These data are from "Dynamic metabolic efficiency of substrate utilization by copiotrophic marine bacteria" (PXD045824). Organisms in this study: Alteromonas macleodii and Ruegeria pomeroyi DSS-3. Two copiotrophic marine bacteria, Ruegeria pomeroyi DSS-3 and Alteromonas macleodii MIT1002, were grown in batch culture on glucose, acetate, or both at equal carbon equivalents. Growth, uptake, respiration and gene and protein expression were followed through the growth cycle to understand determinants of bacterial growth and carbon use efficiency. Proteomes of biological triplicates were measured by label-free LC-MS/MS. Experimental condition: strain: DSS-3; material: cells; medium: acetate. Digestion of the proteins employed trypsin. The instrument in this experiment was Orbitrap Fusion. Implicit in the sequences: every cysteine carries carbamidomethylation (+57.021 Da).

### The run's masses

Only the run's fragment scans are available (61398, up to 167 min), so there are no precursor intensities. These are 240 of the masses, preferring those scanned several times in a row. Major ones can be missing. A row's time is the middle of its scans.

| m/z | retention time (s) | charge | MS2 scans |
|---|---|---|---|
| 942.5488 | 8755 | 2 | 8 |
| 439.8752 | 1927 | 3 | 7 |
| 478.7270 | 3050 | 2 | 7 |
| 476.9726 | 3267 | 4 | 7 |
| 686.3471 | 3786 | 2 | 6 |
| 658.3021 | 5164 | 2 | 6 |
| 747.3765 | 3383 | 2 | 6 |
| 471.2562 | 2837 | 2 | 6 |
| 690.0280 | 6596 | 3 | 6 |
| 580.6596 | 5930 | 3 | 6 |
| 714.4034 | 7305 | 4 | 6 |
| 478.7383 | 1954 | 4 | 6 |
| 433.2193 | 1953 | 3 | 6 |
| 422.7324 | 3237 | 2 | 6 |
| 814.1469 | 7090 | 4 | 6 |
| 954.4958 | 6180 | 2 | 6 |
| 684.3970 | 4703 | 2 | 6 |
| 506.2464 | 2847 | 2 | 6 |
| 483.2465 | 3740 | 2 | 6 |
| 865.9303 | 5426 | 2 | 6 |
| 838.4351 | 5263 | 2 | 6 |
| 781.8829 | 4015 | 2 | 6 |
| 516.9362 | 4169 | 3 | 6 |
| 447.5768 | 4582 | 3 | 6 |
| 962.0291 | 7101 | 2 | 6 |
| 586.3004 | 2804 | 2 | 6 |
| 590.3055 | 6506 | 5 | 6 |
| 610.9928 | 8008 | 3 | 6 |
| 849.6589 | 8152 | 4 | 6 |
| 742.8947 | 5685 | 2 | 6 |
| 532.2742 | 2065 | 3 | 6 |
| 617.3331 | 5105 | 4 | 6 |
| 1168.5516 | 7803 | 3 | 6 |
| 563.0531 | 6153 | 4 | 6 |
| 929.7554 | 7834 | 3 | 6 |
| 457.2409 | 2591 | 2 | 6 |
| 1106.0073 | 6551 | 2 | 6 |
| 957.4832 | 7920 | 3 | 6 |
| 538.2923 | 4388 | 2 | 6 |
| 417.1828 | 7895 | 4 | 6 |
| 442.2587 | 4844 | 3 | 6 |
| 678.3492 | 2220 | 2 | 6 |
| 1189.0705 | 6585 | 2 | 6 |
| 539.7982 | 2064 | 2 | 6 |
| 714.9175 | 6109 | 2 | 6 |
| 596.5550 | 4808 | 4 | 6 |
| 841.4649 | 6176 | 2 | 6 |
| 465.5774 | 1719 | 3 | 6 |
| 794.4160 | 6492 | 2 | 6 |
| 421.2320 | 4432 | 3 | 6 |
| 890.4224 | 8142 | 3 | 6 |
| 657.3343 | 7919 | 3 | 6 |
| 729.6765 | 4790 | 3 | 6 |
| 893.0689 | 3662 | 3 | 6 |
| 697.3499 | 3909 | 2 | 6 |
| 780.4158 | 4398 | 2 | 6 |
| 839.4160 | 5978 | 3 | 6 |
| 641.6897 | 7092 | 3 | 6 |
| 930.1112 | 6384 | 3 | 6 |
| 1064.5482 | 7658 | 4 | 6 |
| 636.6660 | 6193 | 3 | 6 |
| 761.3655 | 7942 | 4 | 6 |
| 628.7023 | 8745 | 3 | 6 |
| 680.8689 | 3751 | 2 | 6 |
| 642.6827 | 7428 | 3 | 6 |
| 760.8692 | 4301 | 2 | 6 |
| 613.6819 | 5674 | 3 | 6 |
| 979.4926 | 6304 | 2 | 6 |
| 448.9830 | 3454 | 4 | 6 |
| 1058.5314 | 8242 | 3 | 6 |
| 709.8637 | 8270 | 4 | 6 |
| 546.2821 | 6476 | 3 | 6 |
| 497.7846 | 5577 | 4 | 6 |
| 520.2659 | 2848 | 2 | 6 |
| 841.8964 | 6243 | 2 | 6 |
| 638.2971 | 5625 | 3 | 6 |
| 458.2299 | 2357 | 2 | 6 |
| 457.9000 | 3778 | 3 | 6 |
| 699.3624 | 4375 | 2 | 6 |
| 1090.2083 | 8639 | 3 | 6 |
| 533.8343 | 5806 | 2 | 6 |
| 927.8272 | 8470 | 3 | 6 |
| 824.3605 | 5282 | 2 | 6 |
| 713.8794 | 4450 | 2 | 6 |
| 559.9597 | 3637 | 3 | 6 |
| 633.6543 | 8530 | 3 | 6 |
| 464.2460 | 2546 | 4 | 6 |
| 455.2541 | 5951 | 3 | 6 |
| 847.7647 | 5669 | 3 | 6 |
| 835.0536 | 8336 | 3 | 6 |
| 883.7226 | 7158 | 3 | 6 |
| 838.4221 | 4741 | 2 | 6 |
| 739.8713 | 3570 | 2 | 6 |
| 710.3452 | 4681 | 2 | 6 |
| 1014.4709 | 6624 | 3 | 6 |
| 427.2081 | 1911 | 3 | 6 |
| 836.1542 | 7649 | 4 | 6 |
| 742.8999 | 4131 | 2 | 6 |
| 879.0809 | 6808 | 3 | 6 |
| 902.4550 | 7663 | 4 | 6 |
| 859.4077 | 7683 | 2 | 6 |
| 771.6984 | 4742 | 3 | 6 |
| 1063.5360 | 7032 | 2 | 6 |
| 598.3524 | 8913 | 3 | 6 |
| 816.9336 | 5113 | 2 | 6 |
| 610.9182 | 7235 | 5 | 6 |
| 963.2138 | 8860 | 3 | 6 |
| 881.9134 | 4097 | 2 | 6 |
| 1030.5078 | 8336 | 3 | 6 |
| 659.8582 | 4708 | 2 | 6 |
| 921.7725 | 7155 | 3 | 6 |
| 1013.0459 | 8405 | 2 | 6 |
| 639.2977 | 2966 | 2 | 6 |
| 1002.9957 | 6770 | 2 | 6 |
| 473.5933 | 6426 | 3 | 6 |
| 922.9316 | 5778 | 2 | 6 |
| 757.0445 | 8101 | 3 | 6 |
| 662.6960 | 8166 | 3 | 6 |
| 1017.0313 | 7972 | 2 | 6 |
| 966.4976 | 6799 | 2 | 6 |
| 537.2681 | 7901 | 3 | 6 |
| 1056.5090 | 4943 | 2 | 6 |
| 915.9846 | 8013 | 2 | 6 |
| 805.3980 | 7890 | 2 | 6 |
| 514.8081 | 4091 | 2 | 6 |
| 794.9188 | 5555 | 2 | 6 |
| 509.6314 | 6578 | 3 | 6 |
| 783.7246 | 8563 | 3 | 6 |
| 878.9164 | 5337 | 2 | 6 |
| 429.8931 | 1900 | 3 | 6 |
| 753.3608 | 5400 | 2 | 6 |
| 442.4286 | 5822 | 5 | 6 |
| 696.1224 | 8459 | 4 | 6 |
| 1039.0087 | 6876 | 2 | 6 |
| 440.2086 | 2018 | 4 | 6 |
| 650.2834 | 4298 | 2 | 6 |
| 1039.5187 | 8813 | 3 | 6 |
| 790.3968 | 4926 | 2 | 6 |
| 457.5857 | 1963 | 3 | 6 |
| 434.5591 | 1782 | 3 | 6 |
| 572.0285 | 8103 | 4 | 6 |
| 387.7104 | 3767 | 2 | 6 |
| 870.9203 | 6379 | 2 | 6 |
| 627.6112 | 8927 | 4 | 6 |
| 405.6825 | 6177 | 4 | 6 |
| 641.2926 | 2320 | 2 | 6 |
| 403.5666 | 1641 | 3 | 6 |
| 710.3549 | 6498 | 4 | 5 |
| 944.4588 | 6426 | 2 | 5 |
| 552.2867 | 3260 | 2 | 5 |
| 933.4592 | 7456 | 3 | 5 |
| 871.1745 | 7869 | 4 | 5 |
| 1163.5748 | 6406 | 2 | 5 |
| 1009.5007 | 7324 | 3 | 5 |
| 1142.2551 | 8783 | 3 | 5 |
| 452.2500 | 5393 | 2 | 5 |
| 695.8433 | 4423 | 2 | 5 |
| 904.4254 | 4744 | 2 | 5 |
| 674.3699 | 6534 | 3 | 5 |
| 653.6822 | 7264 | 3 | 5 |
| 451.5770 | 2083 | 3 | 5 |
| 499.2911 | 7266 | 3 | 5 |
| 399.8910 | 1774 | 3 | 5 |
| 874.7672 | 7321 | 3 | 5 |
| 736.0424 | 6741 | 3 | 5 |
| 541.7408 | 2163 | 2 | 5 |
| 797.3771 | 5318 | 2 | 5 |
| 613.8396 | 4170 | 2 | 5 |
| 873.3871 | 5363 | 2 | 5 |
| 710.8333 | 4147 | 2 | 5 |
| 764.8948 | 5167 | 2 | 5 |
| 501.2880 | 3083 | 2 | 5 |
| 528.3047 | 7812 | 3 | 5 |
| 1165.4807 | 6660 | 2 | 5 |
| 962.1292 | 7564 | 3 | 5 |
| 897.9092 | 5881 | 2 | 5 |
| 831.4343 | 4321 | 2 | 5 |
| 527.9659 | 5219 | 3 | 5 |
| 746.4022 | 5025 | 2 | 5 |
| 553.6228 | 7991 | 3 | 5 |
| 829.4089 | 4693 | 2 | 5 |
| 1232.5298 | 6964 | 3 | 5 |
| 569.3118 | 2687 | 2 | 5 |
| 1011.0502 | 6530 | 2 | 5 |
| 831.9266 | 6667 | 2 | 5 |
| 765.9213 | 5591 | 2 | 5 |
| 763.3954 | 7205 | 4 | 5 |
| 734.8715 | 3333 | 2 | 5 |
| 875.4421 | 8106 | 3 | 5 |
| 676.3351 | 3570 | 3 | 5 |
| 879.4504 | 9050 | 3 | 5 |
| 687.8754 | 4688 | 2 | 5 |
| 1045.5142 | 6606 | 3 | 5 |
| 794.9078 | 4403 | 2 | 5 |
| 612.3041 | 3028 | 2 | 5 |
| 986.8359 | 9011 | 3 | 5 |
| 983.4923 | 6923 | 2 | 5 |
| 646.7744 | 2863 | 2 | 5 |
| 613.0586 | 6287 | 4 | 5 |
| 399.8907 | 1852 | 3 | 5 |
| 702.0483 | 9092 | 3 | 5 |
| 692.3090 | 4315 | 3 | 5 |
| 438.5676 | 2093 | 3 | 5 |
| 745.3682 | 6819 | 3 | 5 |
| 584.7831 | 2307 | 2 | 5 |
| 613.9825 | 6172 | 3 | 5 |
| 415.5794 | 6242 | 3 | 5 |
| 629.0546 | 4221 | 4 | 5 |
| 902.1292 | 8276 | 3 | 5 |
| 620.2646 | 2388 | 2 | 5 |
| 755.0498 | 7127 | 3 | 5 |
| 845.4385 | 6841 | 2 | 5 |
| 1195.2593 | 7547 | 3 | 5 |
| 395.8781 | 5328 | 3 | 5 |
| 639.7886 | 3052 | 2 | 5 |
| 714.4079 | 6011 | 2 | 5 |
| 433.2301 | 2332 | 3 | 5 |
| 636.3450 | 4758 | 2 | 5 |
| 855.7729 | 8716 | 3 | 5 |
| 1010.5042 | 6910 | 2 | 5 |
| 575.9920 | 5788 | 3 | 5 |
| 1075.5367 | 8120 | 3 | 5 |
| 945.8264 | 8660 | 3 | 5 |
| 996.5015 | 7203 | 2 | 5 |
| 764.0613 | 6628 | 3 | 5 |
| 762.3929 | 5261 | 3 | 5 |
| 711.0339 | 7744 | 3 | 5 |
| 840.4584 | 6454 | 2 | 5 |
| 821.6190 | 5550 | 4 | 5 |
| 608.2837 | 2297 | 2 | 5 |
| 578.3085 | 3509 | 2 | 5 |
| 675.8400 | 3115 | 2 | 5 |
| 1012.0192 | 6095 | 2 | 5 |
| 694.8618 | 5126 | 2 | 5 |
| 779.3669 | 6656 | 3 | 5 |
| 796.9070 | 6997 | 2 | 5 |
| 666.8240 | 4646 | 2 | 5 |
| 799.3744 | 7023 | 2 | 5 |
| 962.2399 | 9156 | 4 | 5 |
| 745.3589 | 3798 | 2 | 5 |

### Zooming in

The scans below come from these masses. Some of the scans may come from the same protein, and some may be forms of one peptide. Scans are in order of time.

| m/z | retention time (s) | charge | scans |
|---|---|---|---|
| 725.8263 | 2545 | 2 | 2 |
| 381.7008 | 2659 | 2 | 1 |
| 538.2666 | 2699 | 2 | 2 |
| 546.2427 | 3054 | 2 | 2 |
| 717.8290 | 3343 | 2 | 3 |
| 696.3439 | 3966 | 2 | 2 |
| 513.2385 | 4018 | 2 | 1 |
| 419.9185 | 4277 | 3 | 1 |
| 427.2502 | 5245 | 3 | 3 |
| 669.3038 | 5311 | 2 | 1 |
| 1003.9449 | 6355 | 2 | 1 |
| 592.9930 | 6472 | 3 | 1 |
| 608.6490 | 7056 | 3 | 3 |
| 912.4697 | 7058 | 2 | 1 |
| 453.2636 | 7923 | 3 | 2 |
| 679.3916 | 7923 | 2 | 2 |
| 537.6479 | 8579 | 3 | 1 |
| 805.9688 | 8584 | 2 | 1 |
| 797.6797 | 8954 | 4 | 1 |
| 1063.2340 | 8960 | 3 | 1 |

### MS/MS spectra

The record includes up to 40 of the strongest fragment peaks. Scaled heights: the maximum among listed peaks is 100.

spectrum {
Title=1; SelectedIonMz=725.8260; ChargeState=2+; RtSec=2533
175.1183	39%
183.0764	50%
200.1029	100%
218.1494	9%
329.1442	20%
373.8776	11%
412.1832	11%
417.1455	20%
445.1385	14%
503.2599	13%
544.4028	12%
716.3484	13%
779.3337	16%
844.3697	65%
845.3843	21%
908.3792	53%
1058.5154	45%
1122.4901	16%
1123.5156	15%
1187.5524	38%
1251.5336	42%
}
Likeliest peptide: AQETIEM(ox)EQAER (very strong)
Ions assigned:
175.1183	y1+
183.0764	b2-NH3+
200.1029	b2+
329.1442	b3+
412.1832	b4-H2O+
503.2599	y4+
779.3337	y6+
908.3792	y7+
1058.5154	y9-CH4SO+
1122.4901	y9+
1187.5524	y10-CH4SO+
1251.5336	y10+

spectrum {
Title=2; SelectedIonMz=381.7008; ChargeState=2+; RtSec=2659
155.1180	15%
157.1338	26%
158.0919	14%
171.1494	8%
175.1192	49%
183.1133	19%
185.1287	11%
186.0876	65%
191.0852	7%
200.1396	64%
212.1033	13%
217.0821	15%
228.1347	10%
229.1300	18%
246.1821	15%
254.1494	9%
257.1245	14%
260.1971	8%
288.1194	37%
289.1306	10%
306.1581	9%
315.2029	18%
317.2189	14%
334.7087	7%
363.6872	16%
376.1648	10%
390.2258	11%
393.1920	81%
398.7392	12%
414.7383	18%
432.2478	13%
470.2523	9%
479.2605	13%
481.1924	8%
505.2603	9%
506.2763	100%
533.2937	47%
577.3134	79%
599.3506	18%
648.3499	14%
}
Likeliest peptide: GGAALSMR (very strong)
Ions assigned:
157.1338	AL-CO internal
158.0919	a3+
175.1192	y1+
185.1287	AL internal
186.0876	b3+
229.1300	a4+
257.1245	b4+
289.1306	y2-NH3+
306.1581	y2+
376.1648	y3-NH3+
393.1920	y3+
506.2763	y4+
577.3134	y5+
648.3499	y6+

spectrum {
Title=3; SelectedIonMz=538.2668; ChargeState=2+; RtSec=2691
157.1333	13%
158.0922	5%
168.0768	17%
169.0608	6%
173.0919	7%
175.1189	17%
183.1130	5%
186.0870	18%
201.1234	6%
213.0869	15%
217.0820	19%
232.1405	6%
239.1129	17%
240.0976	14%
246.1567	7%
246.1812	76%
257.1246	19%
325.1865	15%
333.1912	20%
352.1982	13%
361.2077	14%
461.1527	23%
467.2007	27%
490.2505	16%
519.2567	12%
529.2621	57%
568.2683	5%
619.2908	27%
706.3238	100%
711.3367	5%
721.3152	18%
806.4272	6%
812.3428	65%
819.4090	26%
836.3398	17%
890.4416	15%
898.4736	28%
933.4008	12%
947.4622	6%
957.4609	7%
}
Likeliest peptide: QGALSEEDVK (very strong)
Ions assigned:
158.0922	a2+
168.0768	b2-H2O+
169.0608	b2-NH3+
183.1130	LS-H2O internal
186.0870	b2+
201.1234	LS internal
217.0820	SE internal
239.1129	b3-H2O+
240.0976	b3-NH3+
246.1812	y2+
257.1246	b3+
352.1982	b4-H2O+
361.2077	y3+
461.1527	SEED internal
490.2505	y4+
529.2621	prec-H2O++
568.2683	b6-H2O+
619.2908	y5+
706.3238	y6+
812.3428	b8-H2O+
819.4090	y7+
890.4416	y8+
947.4622	y9+

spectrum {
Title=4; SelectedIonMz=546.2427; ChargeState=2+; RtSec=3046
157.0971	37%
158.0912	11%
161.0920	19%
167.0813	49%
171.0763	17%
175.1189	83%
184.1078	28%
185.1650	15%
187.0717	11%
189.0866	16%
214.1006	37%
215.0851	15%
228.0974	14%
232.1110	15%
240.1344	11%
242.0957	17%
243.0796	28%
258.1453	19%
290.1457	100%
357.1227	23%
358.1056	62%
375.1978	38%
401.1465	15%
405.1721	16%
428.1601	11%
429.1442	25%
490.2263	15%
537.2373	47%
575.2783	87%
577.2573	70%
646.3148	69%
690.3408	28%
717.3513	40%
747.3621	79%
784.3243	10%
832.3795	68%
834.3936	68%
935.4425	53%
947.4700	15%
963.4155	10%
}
Likeliest peptide: QMDAAGLDDR (very strong)
Ions assigned:
158.0912	y1-NH3+
175.1189	y1+
187.0717	DA internal
232.1110	a2+
242.0957	b2-H2O+
243.0796	b2-NH3+
290.1457	y2+
357.1227	b3-H2O+
358.1056	b3-NH3+
405.1721	y3+
428.1601	b4-H2O+
429.1442	b4-NH3+
537.2373	prec-H2O++
575.2783	y5+
646.3148	y6+
717.3513	y7+
784.3243	b8-H2O+
832.3795	y8+
963.4155	y9+
Probable co-eluting peptide: GVTSGLSDAER/2 at m/z 546.27, with b2+ 157.0971, b3+ 258.1453, y3+ 375.1978, y4+ 490.2263, y5+ 577.2573, y6+ 690.3408, y7+ 747.3621, y8+ 834.3936, y9+ 935.4425

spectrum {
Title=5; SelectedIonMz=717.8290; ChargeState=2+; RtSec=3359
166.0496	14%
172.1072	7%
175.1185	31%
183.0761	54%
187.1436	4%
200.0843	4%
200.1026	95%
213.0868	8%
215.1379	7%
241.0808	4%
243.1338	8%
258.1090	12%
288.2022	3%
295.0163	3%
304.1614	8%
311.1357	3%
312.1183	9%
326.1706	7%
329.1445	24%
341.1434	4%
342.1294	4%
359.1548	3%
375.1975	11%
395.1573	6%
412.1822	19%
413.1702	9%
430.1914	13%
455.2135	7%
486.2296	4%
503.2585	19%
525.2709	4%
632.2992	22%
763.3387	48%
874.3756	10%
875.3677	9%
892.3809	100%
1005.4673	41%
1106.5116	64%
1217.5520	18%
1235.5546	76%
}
Relative to scan 1, the neutral mass is about 15.99 Da lighter. Recurring here: that scan's b2+, b3+, y1+ and y4+. Moved by the same mass: scan 1's y6+ to 763.3387, y7+ to 892.3809, y9+ to 1106.5116, y10+ to 1235.5546.
Likeliest peptide: AQETIEMEQAER (very strong)
Ions assigned:
172.1072	a2+
175.1185	y1+
183.0761	b2-NH3+
187.1436	TI-CO internal
200.1026	b2+
215.1379	TI internal
243.1338	IE internal
258.1090	QE internal
304.1614	y2+
311.1357	b3-H2O+
312.1183	b3-NH3+
329.1445	b3+
341.1434	QET-H2O internal
359.1548	QET internal
375.1975	y3+
412.1822	b4-H2O+
413.1702	b4-NH3+
430.1914	b4+
486.2296	y4-NH3+
503.2585	y4+
525.2709	b5-H2O+
632.2992	y5+
763.3387	y6+
874.3756	y7-H2O+
892.3809	y7+
1005.4673	y8+
1106.5116	y9+
1217.5520	y10-H2O+
1235.5546	y10+

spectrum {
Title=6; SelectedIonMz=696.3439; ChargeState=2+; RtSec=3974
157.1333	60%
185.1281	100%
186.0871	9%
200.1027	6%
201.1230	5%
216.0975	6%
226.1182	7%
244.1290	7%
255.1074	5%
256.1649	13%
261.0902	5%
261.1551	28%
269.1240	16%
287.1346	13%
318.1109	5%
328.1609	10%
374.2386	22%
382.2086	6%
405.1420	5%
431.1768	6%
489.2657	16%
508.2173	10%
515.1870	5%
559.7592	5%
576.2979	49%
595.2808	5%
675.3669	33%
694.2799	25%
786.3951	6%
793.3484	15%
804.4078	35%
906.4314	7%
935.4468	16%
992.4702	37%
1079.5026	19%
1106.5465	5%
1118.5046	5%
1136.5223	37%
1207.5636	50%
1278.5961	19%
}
Likeliest peptide: IAAGSGMEVSDLNK (very strong)
Ions assigned:
157.1333	a2+
185.1281	b2+
200.1027	AAG internal
216.0975	AGS internal
244.1290	y2-NH3+
256.1649	b3+
261.0902	ME internal
261.1551	y2+
318.1109	GME internal
374.2386	y3+
382.2086	b5-H2O+
405.1420	SGME internal
431.1768	EVSD internal
489.2657	y4+
559.7592	y11-H2O++
576.2979	y5+
595.2808	y12-H2O++
675.3669	y6+
786.3951	y7-H2O+
804.4078	y7+
935.4468	y8+
992.4702	y9+
1079.5026	y10+
1118.5046	y11-H2O+
1136.5223	y11+
1207.5636	y12+
1278.5961	y13+
Probable co-eluting peptide: GQTLSLVGESGCGK/2 at m/z 696.84, with b2+ 186.0871, b3+ 287.1346, y5+ 508.2173, y7+ 694.2799, y8+ 793.3484, y9+ 906.4314, y11+ 1106.5465

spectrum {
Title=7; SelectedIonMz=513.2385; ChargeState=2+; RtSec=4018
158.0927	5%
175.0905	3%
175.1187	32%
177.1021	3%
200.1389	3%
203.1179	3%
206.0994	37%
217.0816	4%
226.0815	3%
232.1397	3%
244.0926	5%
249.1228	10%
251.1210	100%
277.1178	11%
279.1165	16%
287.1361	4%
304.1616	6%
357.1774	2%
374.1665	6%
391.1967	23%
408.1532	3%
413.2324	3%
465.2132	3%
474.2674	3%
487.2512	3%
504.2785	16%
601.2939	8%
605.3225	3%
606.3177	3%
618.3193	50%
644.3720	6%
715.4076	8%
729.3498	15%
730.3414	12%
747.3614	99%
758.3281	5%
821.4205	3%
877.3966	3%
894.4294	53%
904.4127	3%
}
Likeliest peptide: MFENLSER (very strong)
Ions assigned:
158.0927	y1-NH3+
175.1187	y1+
217.0816	SE internal
226.0815	EN-H2O internal
244.0926	EN internal
249.1228	FE-CO internal
251.1210	a2+
277.1178	FE internal
279.1165	b2+
287.1361	y2-NH3+
304.1616	y2+
357.1774	ENL internal
374.1665	y3-NH3+
391.1967	y3+
408.1532	b3+
487.2512	y4-NH3+
504.2785	y4+
601.2939	y5-NH3+
618.3193	y5+
729.3498	y6-H2O+
730.3414	y6-NH3+
747.3614	y6+
877.3966	y7-NH3+
894.4294	y7+

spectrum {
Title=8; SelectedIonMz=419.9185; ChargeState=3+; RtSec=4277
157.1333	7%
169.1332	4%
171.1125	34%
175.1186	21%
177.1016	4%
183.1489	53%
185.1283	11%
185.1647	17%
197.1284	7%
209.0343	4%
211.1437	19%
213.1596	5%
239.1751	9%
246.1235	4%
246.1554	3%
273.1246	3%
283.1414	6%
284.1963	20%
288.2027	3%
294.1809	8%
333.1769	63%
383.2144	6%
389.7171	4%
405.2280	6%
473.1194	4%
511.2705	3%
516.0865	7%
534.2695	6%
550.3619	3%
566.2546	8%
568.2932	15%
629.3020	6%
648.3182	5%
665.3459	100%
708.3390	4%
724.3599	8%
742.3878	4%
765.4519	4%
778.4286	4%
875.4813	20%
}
Likeliest peptide: VALVPLPGQHAR (very strong)
Ions assigned:
157.1333	AL-CO internal
169.1332	VP-CO internal
171.1125	b2+
175.1186	y1+
183.1489	PL-CO internal
185.1283	AL internal
185.1647	LV-CO internal
197.1284	VP internal
211.1437	PL internal
213.1596	LV internal
246.1554	y2+
283.1414	PGQ internal
284.1963	b3+
333.1769	y6++
383.2144	y3+
389.7171	y7++
511.2705	y4+
568.2932	y5+
648.3182	y6-NH3+
665.3459	y6+
778.4286	y7+
875.4813	y8+

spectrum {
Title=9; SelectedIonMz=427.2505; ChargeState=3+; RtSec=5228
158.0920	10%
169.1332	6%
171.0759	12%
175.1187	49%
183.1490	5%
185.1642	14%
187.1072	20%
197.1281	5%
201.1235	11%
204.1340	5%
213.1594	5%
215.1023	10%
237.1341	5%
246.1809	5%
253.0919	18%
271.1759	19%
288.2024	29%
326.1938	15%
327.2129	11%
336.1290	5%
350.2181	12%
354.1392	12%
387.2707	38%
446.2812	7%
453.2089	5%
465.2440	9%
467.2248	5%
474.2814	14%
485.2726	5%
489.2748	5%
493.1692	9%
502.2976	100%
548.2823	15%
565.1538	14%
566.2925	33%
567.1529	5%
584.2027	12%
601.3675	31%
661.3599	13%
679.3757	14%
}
Likeliest peptide: IVHDTLVDVLR (very strong)
Ions assigned:
158.0920	y1-NH3+
175.1187	y1+
185.1642	a2+
187.1072	VD-CO internal
213.1594	b2+
215.1023	VD internal
237.1341	VH internal
253.0919	HD internal
271.1759	y2-NH3+
288.2024	y2+
336.1290	HDT-H2O internal
350.2181	b3+
354.1392	HDT internal
387.2707	y3+
453.2089	VHDT internal
465.2440	b4+
467.2248	HDTL internal
485.2726	y4-NH3+
502.2976	y4+
548.2823	b5-H2O+
566.2925	b5+
601.3675	y5+
661.3599	b6-H2O+
679.3757	b6+

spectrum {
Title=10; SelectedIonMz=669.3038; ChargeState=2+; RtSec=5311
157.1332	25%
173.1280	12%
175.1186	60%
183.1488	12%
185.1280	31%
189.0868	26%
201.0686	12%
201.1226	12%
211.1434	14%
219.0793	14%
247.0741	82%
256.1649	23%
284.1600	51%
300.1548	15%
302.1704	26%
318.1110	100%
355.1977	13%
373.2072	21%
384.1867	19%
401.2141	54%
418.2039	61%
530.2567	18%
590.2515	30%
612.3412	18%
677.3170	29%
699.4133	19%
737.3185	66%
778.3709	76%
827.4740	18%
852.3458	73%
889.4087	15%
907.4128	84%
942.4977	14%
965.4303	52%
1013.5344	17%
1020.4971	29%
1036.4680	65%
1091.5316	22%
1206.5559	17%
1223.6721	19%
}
Likeliest peptide: MDALETFEPER (very strong)
Ions assigned:
157.1332	AL-CO internal
175.1186	y1+
185.1280	AL internal
219.0793	a2+
247.0741	b2+
300.1548	DAL internal
318.1110	b3+
384.1867	y3-NH3+
401.2141	y3+
530.2567	y4+
677.3170	y5+
778.3709	y6+
889.4087	y7-H2O+
907.4128	y7+
1020.4971	y8+
1091.5316	y9+
1206.5559	y10+
Probable co-eluting peptide: TSIALDFGDAGDR/2 at m/z 669.32, with b2+ 189.0868, b3+ 302.1704, b4+ 373.2072, y4+ 418.2039, y6+ 590.2515, y7+ 737.3185, y8+ 852.3458, y9+ 965.4303, y10+ 1036.4680

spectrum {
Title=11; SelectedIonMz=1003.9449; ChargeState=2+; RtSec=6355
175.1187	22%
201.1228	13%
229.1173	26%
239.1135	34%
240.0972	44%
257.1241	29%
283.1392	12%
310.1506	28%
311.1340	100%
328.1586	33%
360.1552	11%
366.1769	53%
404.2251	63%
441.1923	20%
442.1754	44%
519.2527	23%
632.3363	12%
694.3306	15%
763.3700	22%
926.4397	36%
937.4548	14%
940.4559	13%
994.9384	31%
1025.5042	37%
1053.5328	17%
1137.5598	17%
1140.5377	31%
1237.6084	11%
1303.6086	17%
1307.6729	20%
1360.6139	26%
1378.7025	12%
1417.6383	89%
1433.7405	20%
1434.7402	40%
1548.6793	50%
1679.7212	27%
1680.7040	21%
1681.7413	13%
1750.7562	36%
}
Likeliest peptide: QQAMMGGYDVYMLDTAGR (very strong)
Ions assigned:
175.1187	y1+
201.1228	LD-CO internal
229.1173	LD internal
239.1135	b2-H2O+
240.0972	b2-NH3+
257.1241	b2+
310.1506	b3-H2O+
311.1340	b3-NH3+
328.1586	b3+
360.1552	MLD internal
404.2251	y4+
441.1923	b4-H2O+
442.1754	b4-NH3+
519.2527	y5+
632.3363	y6+
763.3700	y7+
926.4397	y8+
994.9384	prec-H2O++
1025.5042	y9+
1140.5377	y10+
1303.6086	y11+
1360.6139	y12+
1417.6383	y13+
1548.6793	y14+
1679.7212	y15+
1750.7562	y16+

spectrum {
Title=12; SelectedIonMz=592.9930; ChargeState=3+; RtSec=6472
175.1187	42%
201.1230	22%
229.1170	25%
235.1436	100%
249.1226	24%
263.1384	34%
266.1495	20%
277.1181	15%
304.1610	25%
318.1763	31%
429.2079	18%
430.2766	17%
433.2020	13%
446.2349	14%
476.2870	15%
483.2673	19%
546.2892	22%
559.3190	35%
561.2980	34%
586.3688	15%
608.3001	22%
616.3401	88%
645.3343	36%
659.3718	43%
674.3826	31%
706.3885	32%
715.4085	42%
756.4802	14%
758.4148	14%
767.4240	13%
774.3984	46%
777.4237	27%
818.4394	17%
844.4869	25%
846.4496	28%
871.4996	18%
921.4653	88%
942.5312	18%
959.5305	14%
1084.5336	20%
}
Likeliest peptide: IDNPPAPILMVGLQGGGK (very strong)
Ions assigned:
201.1230	a2+
229.1170	b2+
266.1495	PPA internal
318.1763	y4+
429.2079	y5-NH3+
446.2349	y5+
476.2870	PPAPI internal
559.3190	y6+
608.3001	b6+
616.3401	y7+
715.4085	y8+
818.4394	b8+
846.4496	y9+
959.5305	y10+
Probable co-eluting peptide: VYFDLLEER/2 at m/z 592.30, with y1+ 175.1187, b2+ 263.1384, y2+ 304.1610, y3+ 433.2020, y4+ 546.2892, y5+ 659.3718, y6+ 774.3984, y7+ 921.4653, y8+ 1084.5336

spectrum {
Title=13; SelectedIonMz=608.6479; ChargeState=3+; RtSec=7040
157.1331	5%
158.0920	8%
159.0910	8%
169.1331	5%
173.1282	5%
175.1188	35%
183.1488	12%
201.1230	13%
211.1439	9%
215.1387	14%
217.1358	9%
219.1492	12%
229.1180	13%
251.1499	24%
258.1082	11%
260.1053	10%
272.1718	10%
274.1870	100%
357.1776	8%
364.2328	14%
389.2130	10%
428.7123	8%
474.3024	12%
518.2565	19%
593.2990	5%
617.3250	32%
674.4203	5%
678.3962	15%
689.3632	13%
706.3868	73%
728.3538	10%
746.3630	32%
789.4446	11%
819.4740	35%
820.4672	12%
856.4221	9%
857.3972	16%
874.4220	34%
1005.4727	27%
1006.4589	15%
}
Likeliest peptide: LHIDQVLMQEVEDVR (very strong)
Ions assigned:
158.0920	y1-NH3+
175.1188	y1+
201.1230	ID-CO internal
229.1180	ID internal
251.1499	b2+
258.1082	QE internal
260.1053	MQ internal
274.1870	y2+
357.1776	IDQ internal
364.2328	b3+
389.2130	y3+
428.7123	y7-H2O++
518.2565	y4+
617.3250	y5+
678.3962	a6+
689.3632	b6-NH3+
706.3868	b6+
728.3538	y6-H2O+
746.3630	y6+
819.4740	b7+
856.4221	y7-H2O+
857.3972	y7-NH3+
874.4220	y7+
1005.4727	y8+

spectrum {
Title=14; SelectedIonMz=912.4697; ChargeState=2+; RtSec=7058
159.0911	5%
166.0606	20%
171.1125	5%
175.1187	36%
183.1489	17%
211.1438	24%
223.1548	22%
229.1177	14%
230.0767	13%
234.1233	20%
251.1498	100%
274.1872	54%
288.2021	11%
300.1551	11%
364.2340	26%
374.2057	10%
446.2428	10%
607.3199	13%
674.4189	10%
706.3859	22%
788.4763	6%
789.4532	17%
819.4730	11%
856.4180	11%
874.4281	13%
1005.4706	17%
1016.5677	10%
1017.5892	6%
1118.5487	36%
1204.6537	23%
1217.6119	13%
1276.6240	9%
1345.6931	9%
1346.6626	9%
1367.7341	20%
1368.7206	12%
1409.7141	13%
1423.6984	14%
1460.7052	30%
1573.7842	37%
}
Same neutral mass as scan 13, at another charge and at about the same time. Shared peaks include scan 13's b2+, b3+, b6+, b7+, y1+, y2+, y7+ and y8+.
Likeliest peptide: LHIDQVLMQEVEDVR (very strong)
Ions assigned:
175.1187	y1+
223.1548	a2+
229.1177	ID internal
251.1498	b2+
274.1872	y2+
364.2340	b3+
607.3199	b5+
706.3859	b6+
819.4730	b7+
856.4180	y7-H2O+
874.4281	y7+
1005.4706	y8+
1118.5487	y9+
1217.6119	y10+
1460.7052	y12+
1573.7842	y13+

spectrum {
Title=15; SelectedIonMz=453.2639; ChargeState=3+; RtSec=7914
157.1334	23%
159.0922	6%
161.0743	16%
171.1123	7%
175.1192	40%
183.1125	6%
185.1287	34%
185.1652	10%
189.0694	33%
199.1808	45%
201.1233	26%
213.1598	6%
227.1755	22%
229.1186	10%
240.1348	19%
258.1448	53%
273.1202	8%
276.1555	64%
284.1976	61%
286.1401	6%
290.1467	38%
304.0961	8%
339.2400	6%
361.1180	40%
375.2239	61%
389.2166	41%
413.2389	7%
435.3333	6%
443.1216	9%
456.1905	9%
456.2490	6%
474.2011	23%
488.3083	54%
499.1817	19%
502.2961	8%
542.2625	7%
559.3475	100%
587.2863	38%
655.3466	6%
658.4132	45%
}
Likeliest peptide: ILGMGDIVALVEK (very strong)
Ions assigned:
157.1334	AL-CO internal
161.0743	GM-CO internal
171.1123	LG internal
185.1287	AL internal
185.1652	IV-CO internal
189.0694	GM internal
199.1808	a2+
201.1233	DI-CO internal
213.1598	IV internal
227.1755	b2+
229.1186	DI internal
258.1448	y2-H2O+
276.1555	y2+
284.1976	b3+
286.1401	GDI internal
304.0961	MGD internal
361.1180	GMGD internal
375.2239	y3+
413.2389	ALVE internal
488.3083	y4+
559.3475	y5+
587.2863	b6+
658.4132	y6+

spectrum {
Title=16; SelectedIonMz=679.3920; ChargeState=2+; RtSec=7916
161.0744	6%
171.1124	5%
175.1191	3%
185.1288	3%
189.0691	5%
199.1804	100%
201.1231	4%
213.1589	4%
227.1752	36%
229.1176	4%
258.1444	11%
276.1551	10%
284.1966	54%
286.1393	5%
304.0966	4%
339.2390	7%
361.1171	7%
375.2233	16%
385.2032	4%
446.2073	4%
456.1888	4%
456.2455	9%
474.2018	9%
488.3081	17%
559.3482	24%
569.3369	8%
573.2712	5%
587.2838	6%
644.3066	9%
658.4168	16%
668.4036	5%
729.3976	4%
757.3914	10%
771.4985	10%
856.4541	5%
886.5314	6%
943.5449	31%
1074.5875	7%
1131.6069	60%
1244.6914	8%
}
The same neutral mass as scan 15, at another charge and at about the same time. Shared peaks include that scan's b2+, b3+, b6+, y2+, y3+, y4+, y5+ and y6+.
Likeliest peptide: ILGMGDIVALVEK (very strong)
Ions assigned:
161.0744	GM-CO internal
171.1124	LG internal
185.1288	AL internal
189.0691	GM internal
199.1804	a2+
201.1231	DI-CO internal
213.1589	IV internal
227.1752	b2+
229.1176	DI internal
258.1444	y2-H2O+
276.1551	y2+
284.1966	b3+
286.1393	GDI internal
304.0966	MGD internal
361.1171	GMGD internal
375.2233	y3+
488.3081	y4+
559.3482	y5+
587.2838	b6+
658.4168	y6+
771.4985	y7+
886.5314	y8+
943.5449	y9+
1074.5875	y10+
1131.6069	y11+
1244.6914	y12+

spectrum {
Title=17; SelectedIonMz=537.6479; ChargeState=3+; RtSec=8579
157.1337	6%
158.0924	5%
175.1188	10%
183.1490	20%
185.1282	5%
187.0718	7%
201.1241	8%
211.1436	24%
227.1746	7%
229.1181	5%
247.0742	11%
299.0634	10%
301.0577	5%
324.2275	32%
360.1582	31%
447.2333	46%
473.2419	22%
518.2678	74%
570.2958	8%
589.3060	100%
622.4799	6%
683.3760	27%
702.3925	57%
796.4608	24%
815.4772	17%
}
Likeliest peptide: MDIIPILLLAAGQSR (very strong)
Ions assigned:
157.1337	LA-CO internal
158.0924	y1-NH3+
175.1188	y1+
183.1490	IP-CO internal
185.1282	LA internal
201.1241	DI-CO internal
211.1436	IP internal
227.1746	II internal
229.1181	DI internal
247.0742	b2+
324.2275	IIP internal
360.1582	b3+
447.2333	y4+
473.2419	b4+
518.2678	y5+
570.2958	b5+
589.3060	y6+
683.3760	b6+
702.3925	y7+
796.4608	b7+
815.4772	y8+

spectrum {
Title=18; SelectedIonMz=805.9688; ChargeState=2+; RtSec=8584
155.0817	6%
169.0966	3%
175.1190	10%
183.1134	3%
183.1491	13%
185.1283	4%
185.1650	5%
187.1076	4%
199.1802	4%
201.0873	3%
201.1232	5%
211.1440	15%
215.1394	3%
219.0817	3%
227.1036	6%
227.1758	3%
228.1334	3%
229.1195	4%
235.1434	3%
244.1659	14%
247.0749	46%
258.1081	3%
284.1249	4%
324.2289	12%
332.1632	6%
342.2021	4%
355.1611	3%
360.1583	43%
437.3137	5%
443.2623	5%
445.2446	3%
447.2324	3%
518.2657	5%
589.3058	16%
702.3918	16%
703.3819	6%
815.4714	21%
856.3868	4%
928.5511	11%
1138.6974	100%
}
The same neutral mass as scan 17, in a different charge state and at about the same time. Recurring here: scan 17's b2+, b3+, y1+, y4+, y5+, y6+, y7+ and y8+.
Likeliest peptide: MDIIPILLLAAGQSR (very strong)
Ions assigned:
175.1190	y1+
183.1491	IP-CO internal
185.1283	LA internal
199.1802	II-CO internal
201.1232	DI-CO internal
211.1440	IP internal
219.0817	a2+
227.1758	II internal
229.1195	DI internal
247.0749	b2+
324.2289	IIP internal
332.1632	a3+
342.2021	DII internal
360.1583	b3+
437.3137	IIPI internal
447.2324	y4+
518.2657	y5+
589.3058	y6+
702.3918	y7+
815.4714	y8+
928.5511	y9+
1138.6974	y11+

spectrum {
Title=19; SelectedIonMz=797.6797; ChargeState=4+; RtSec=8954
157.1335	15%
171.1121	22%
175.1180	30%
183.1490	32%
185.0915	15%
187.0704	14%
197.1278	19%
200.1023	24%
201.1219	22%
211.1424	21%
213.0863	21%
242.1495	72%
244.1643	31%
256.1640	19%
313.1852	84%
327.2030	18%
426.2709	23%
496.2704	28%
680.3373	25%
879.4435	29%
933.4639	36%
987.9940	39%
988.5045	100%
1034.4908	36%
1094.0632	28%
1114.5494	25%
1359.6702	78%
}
Likeliest peptide: AVAALPPEAPAAMILLADLPDLTESDLNTVR (strong)
Ions assigned:
171.1121	b2+
175.1180	y1+
183.1490	LP-CO internal
185.0915	PD-CO internal
187.0704	AD internal
201.1219	TV internal
211.1424	LP internal
213.0863	PD internal
242.1495	b3+
256.1640	AAL internal
313.1852	b4+
426.2709	b5+
680.3373	y12++
933.4639	y8+
1359.6702	y12+

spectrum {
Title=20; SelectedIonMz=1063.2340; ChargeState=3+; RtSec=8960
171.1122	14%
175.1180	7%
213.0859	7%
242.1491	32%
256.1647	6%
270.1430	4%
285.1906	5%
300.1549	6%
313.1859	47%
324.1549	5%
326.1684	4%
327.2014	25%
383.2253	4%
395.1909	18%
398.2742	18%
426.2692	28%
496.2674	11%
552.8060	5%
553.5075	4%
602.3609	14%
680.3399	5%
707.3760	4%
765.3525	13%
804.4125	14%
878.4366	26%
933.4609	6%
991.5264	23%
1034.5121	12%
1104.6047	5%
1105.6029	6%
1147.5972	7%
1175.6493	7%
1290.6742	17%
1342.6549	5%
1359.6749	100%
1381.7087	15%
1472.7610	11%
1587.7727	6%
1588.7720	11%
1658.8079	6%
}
The same neutral mass as scan 19, in a different charge state and at about the same time. Recurring here: that scan's b2+, b3+, b4+, b5+, y1+, y8+, y12+ and y12++.
Likeliest peptide: AVAALPPEAPAAMILLADLPDLTESDLNTVR (strong)
Ions assigned:
171.1122	b2+
175.1180	y1+
213.0859	PD internal
242.1491	b3+
256.1647	AAL internal
285.1906	a4+
300.1549	LAD internal
313.1859	b4+
324.1549	PPE internal
326.1684	DLP internal
395.1909	PPEA internal
398.2742	a5+
426.2692	b5+
602.3609	y5+
680.3399	y12++
804.4125	y7+
933.4609	y8+
1034.5121	y9+
1147.5972	y10+
1342.6549	y12-NH3+
1359.6749	y12+
1381.7087	y26++
1472.7610	y13+
1587.7727	y14+
1588.7720	y14+ isotope
1658.8079	y15+

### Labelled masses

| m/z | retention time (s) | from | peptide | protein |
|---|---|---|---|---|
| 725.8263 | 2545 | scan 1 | AQETIEM(ox)EQAER | ffh |
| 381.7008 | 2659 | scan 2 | GGAALSMR | ffh |
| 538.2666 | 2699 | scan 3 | QGALSEEDVK | ffh |
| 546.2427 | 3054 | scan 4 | QMDAAGLDDR | ffh |
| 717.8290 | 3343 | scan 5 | AQETIEMEQAER | ffh |
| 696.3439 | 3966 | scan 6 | IAAGSGMEVSDLNK | ffh |
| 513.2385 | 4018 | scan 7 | MFENLSER | ffh |
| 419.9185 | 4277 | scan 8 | VALVPLPGQHAR | MobA-like NTP transferase domain-containing protein (Q5LSY7) |
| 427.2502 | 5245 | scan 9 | IVHDTLVDVLR | ffh |
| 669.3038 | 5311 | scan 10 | MDALETFEPER | ffh |
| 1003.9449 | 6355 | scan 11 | QQAMMGGYDVYMLDTAGR | ffh |
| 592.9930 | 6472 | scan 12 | IDNPPAPILMVGLQGGGK | ffh |
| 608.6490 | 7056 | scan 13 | LHIDQVLMQEVEDVR | ffh |
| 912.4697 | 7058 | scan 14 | LHIDQVLMQEVEDVR | ffh |
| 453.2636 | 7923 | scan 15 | ILGMGDIVALVEK | ffh |
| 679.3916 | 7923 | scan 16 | ILGMGDIVALVEK | ffh |
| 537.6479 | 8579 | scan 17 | MDIIPILLLAAGQSR | MobA-like NTP transferase domain-containing protein (Q5LSY7) |
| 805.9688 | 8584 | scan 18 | MDIIPILLLAAGQSR | MobA-like NTP transferase domain-containing protein (Q5LSY7) |
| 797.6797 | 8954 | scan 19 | AVAALPPEAPAAMILLADLPDLTESDLNTVR | MobA-like NTP transferase domain-containing protein (Q5LSY7) |
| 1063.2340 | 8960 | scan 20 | AVAALPPEAPAAMILLADLPDLTESDLNTVR | MobA-like NTP transferase domain-containing protein (Q5LSY7) |

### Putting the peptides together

- Scans 1, 2, 3, 4, 5, 6, 7, 9, 10, 11, 12, 13, 14, 15 and 16: 12 peptides of Signal recognition particle protein (ffh, Q5LNF9). These scans cover residues 1-8, 19-28, 77-87, 97-114, 178-210, 257-264, 280-290, 295-319, 363-372 and 403-416 of its 510 residues.
- Scans 8, 17, 18, 19 and 20: 3 peptides of MobA-like NTP transferase domain-containing protein (SPO1627, Q5LSY7). These scans cover residues 1-15, 85-115 and 170-181 of its 198 residues.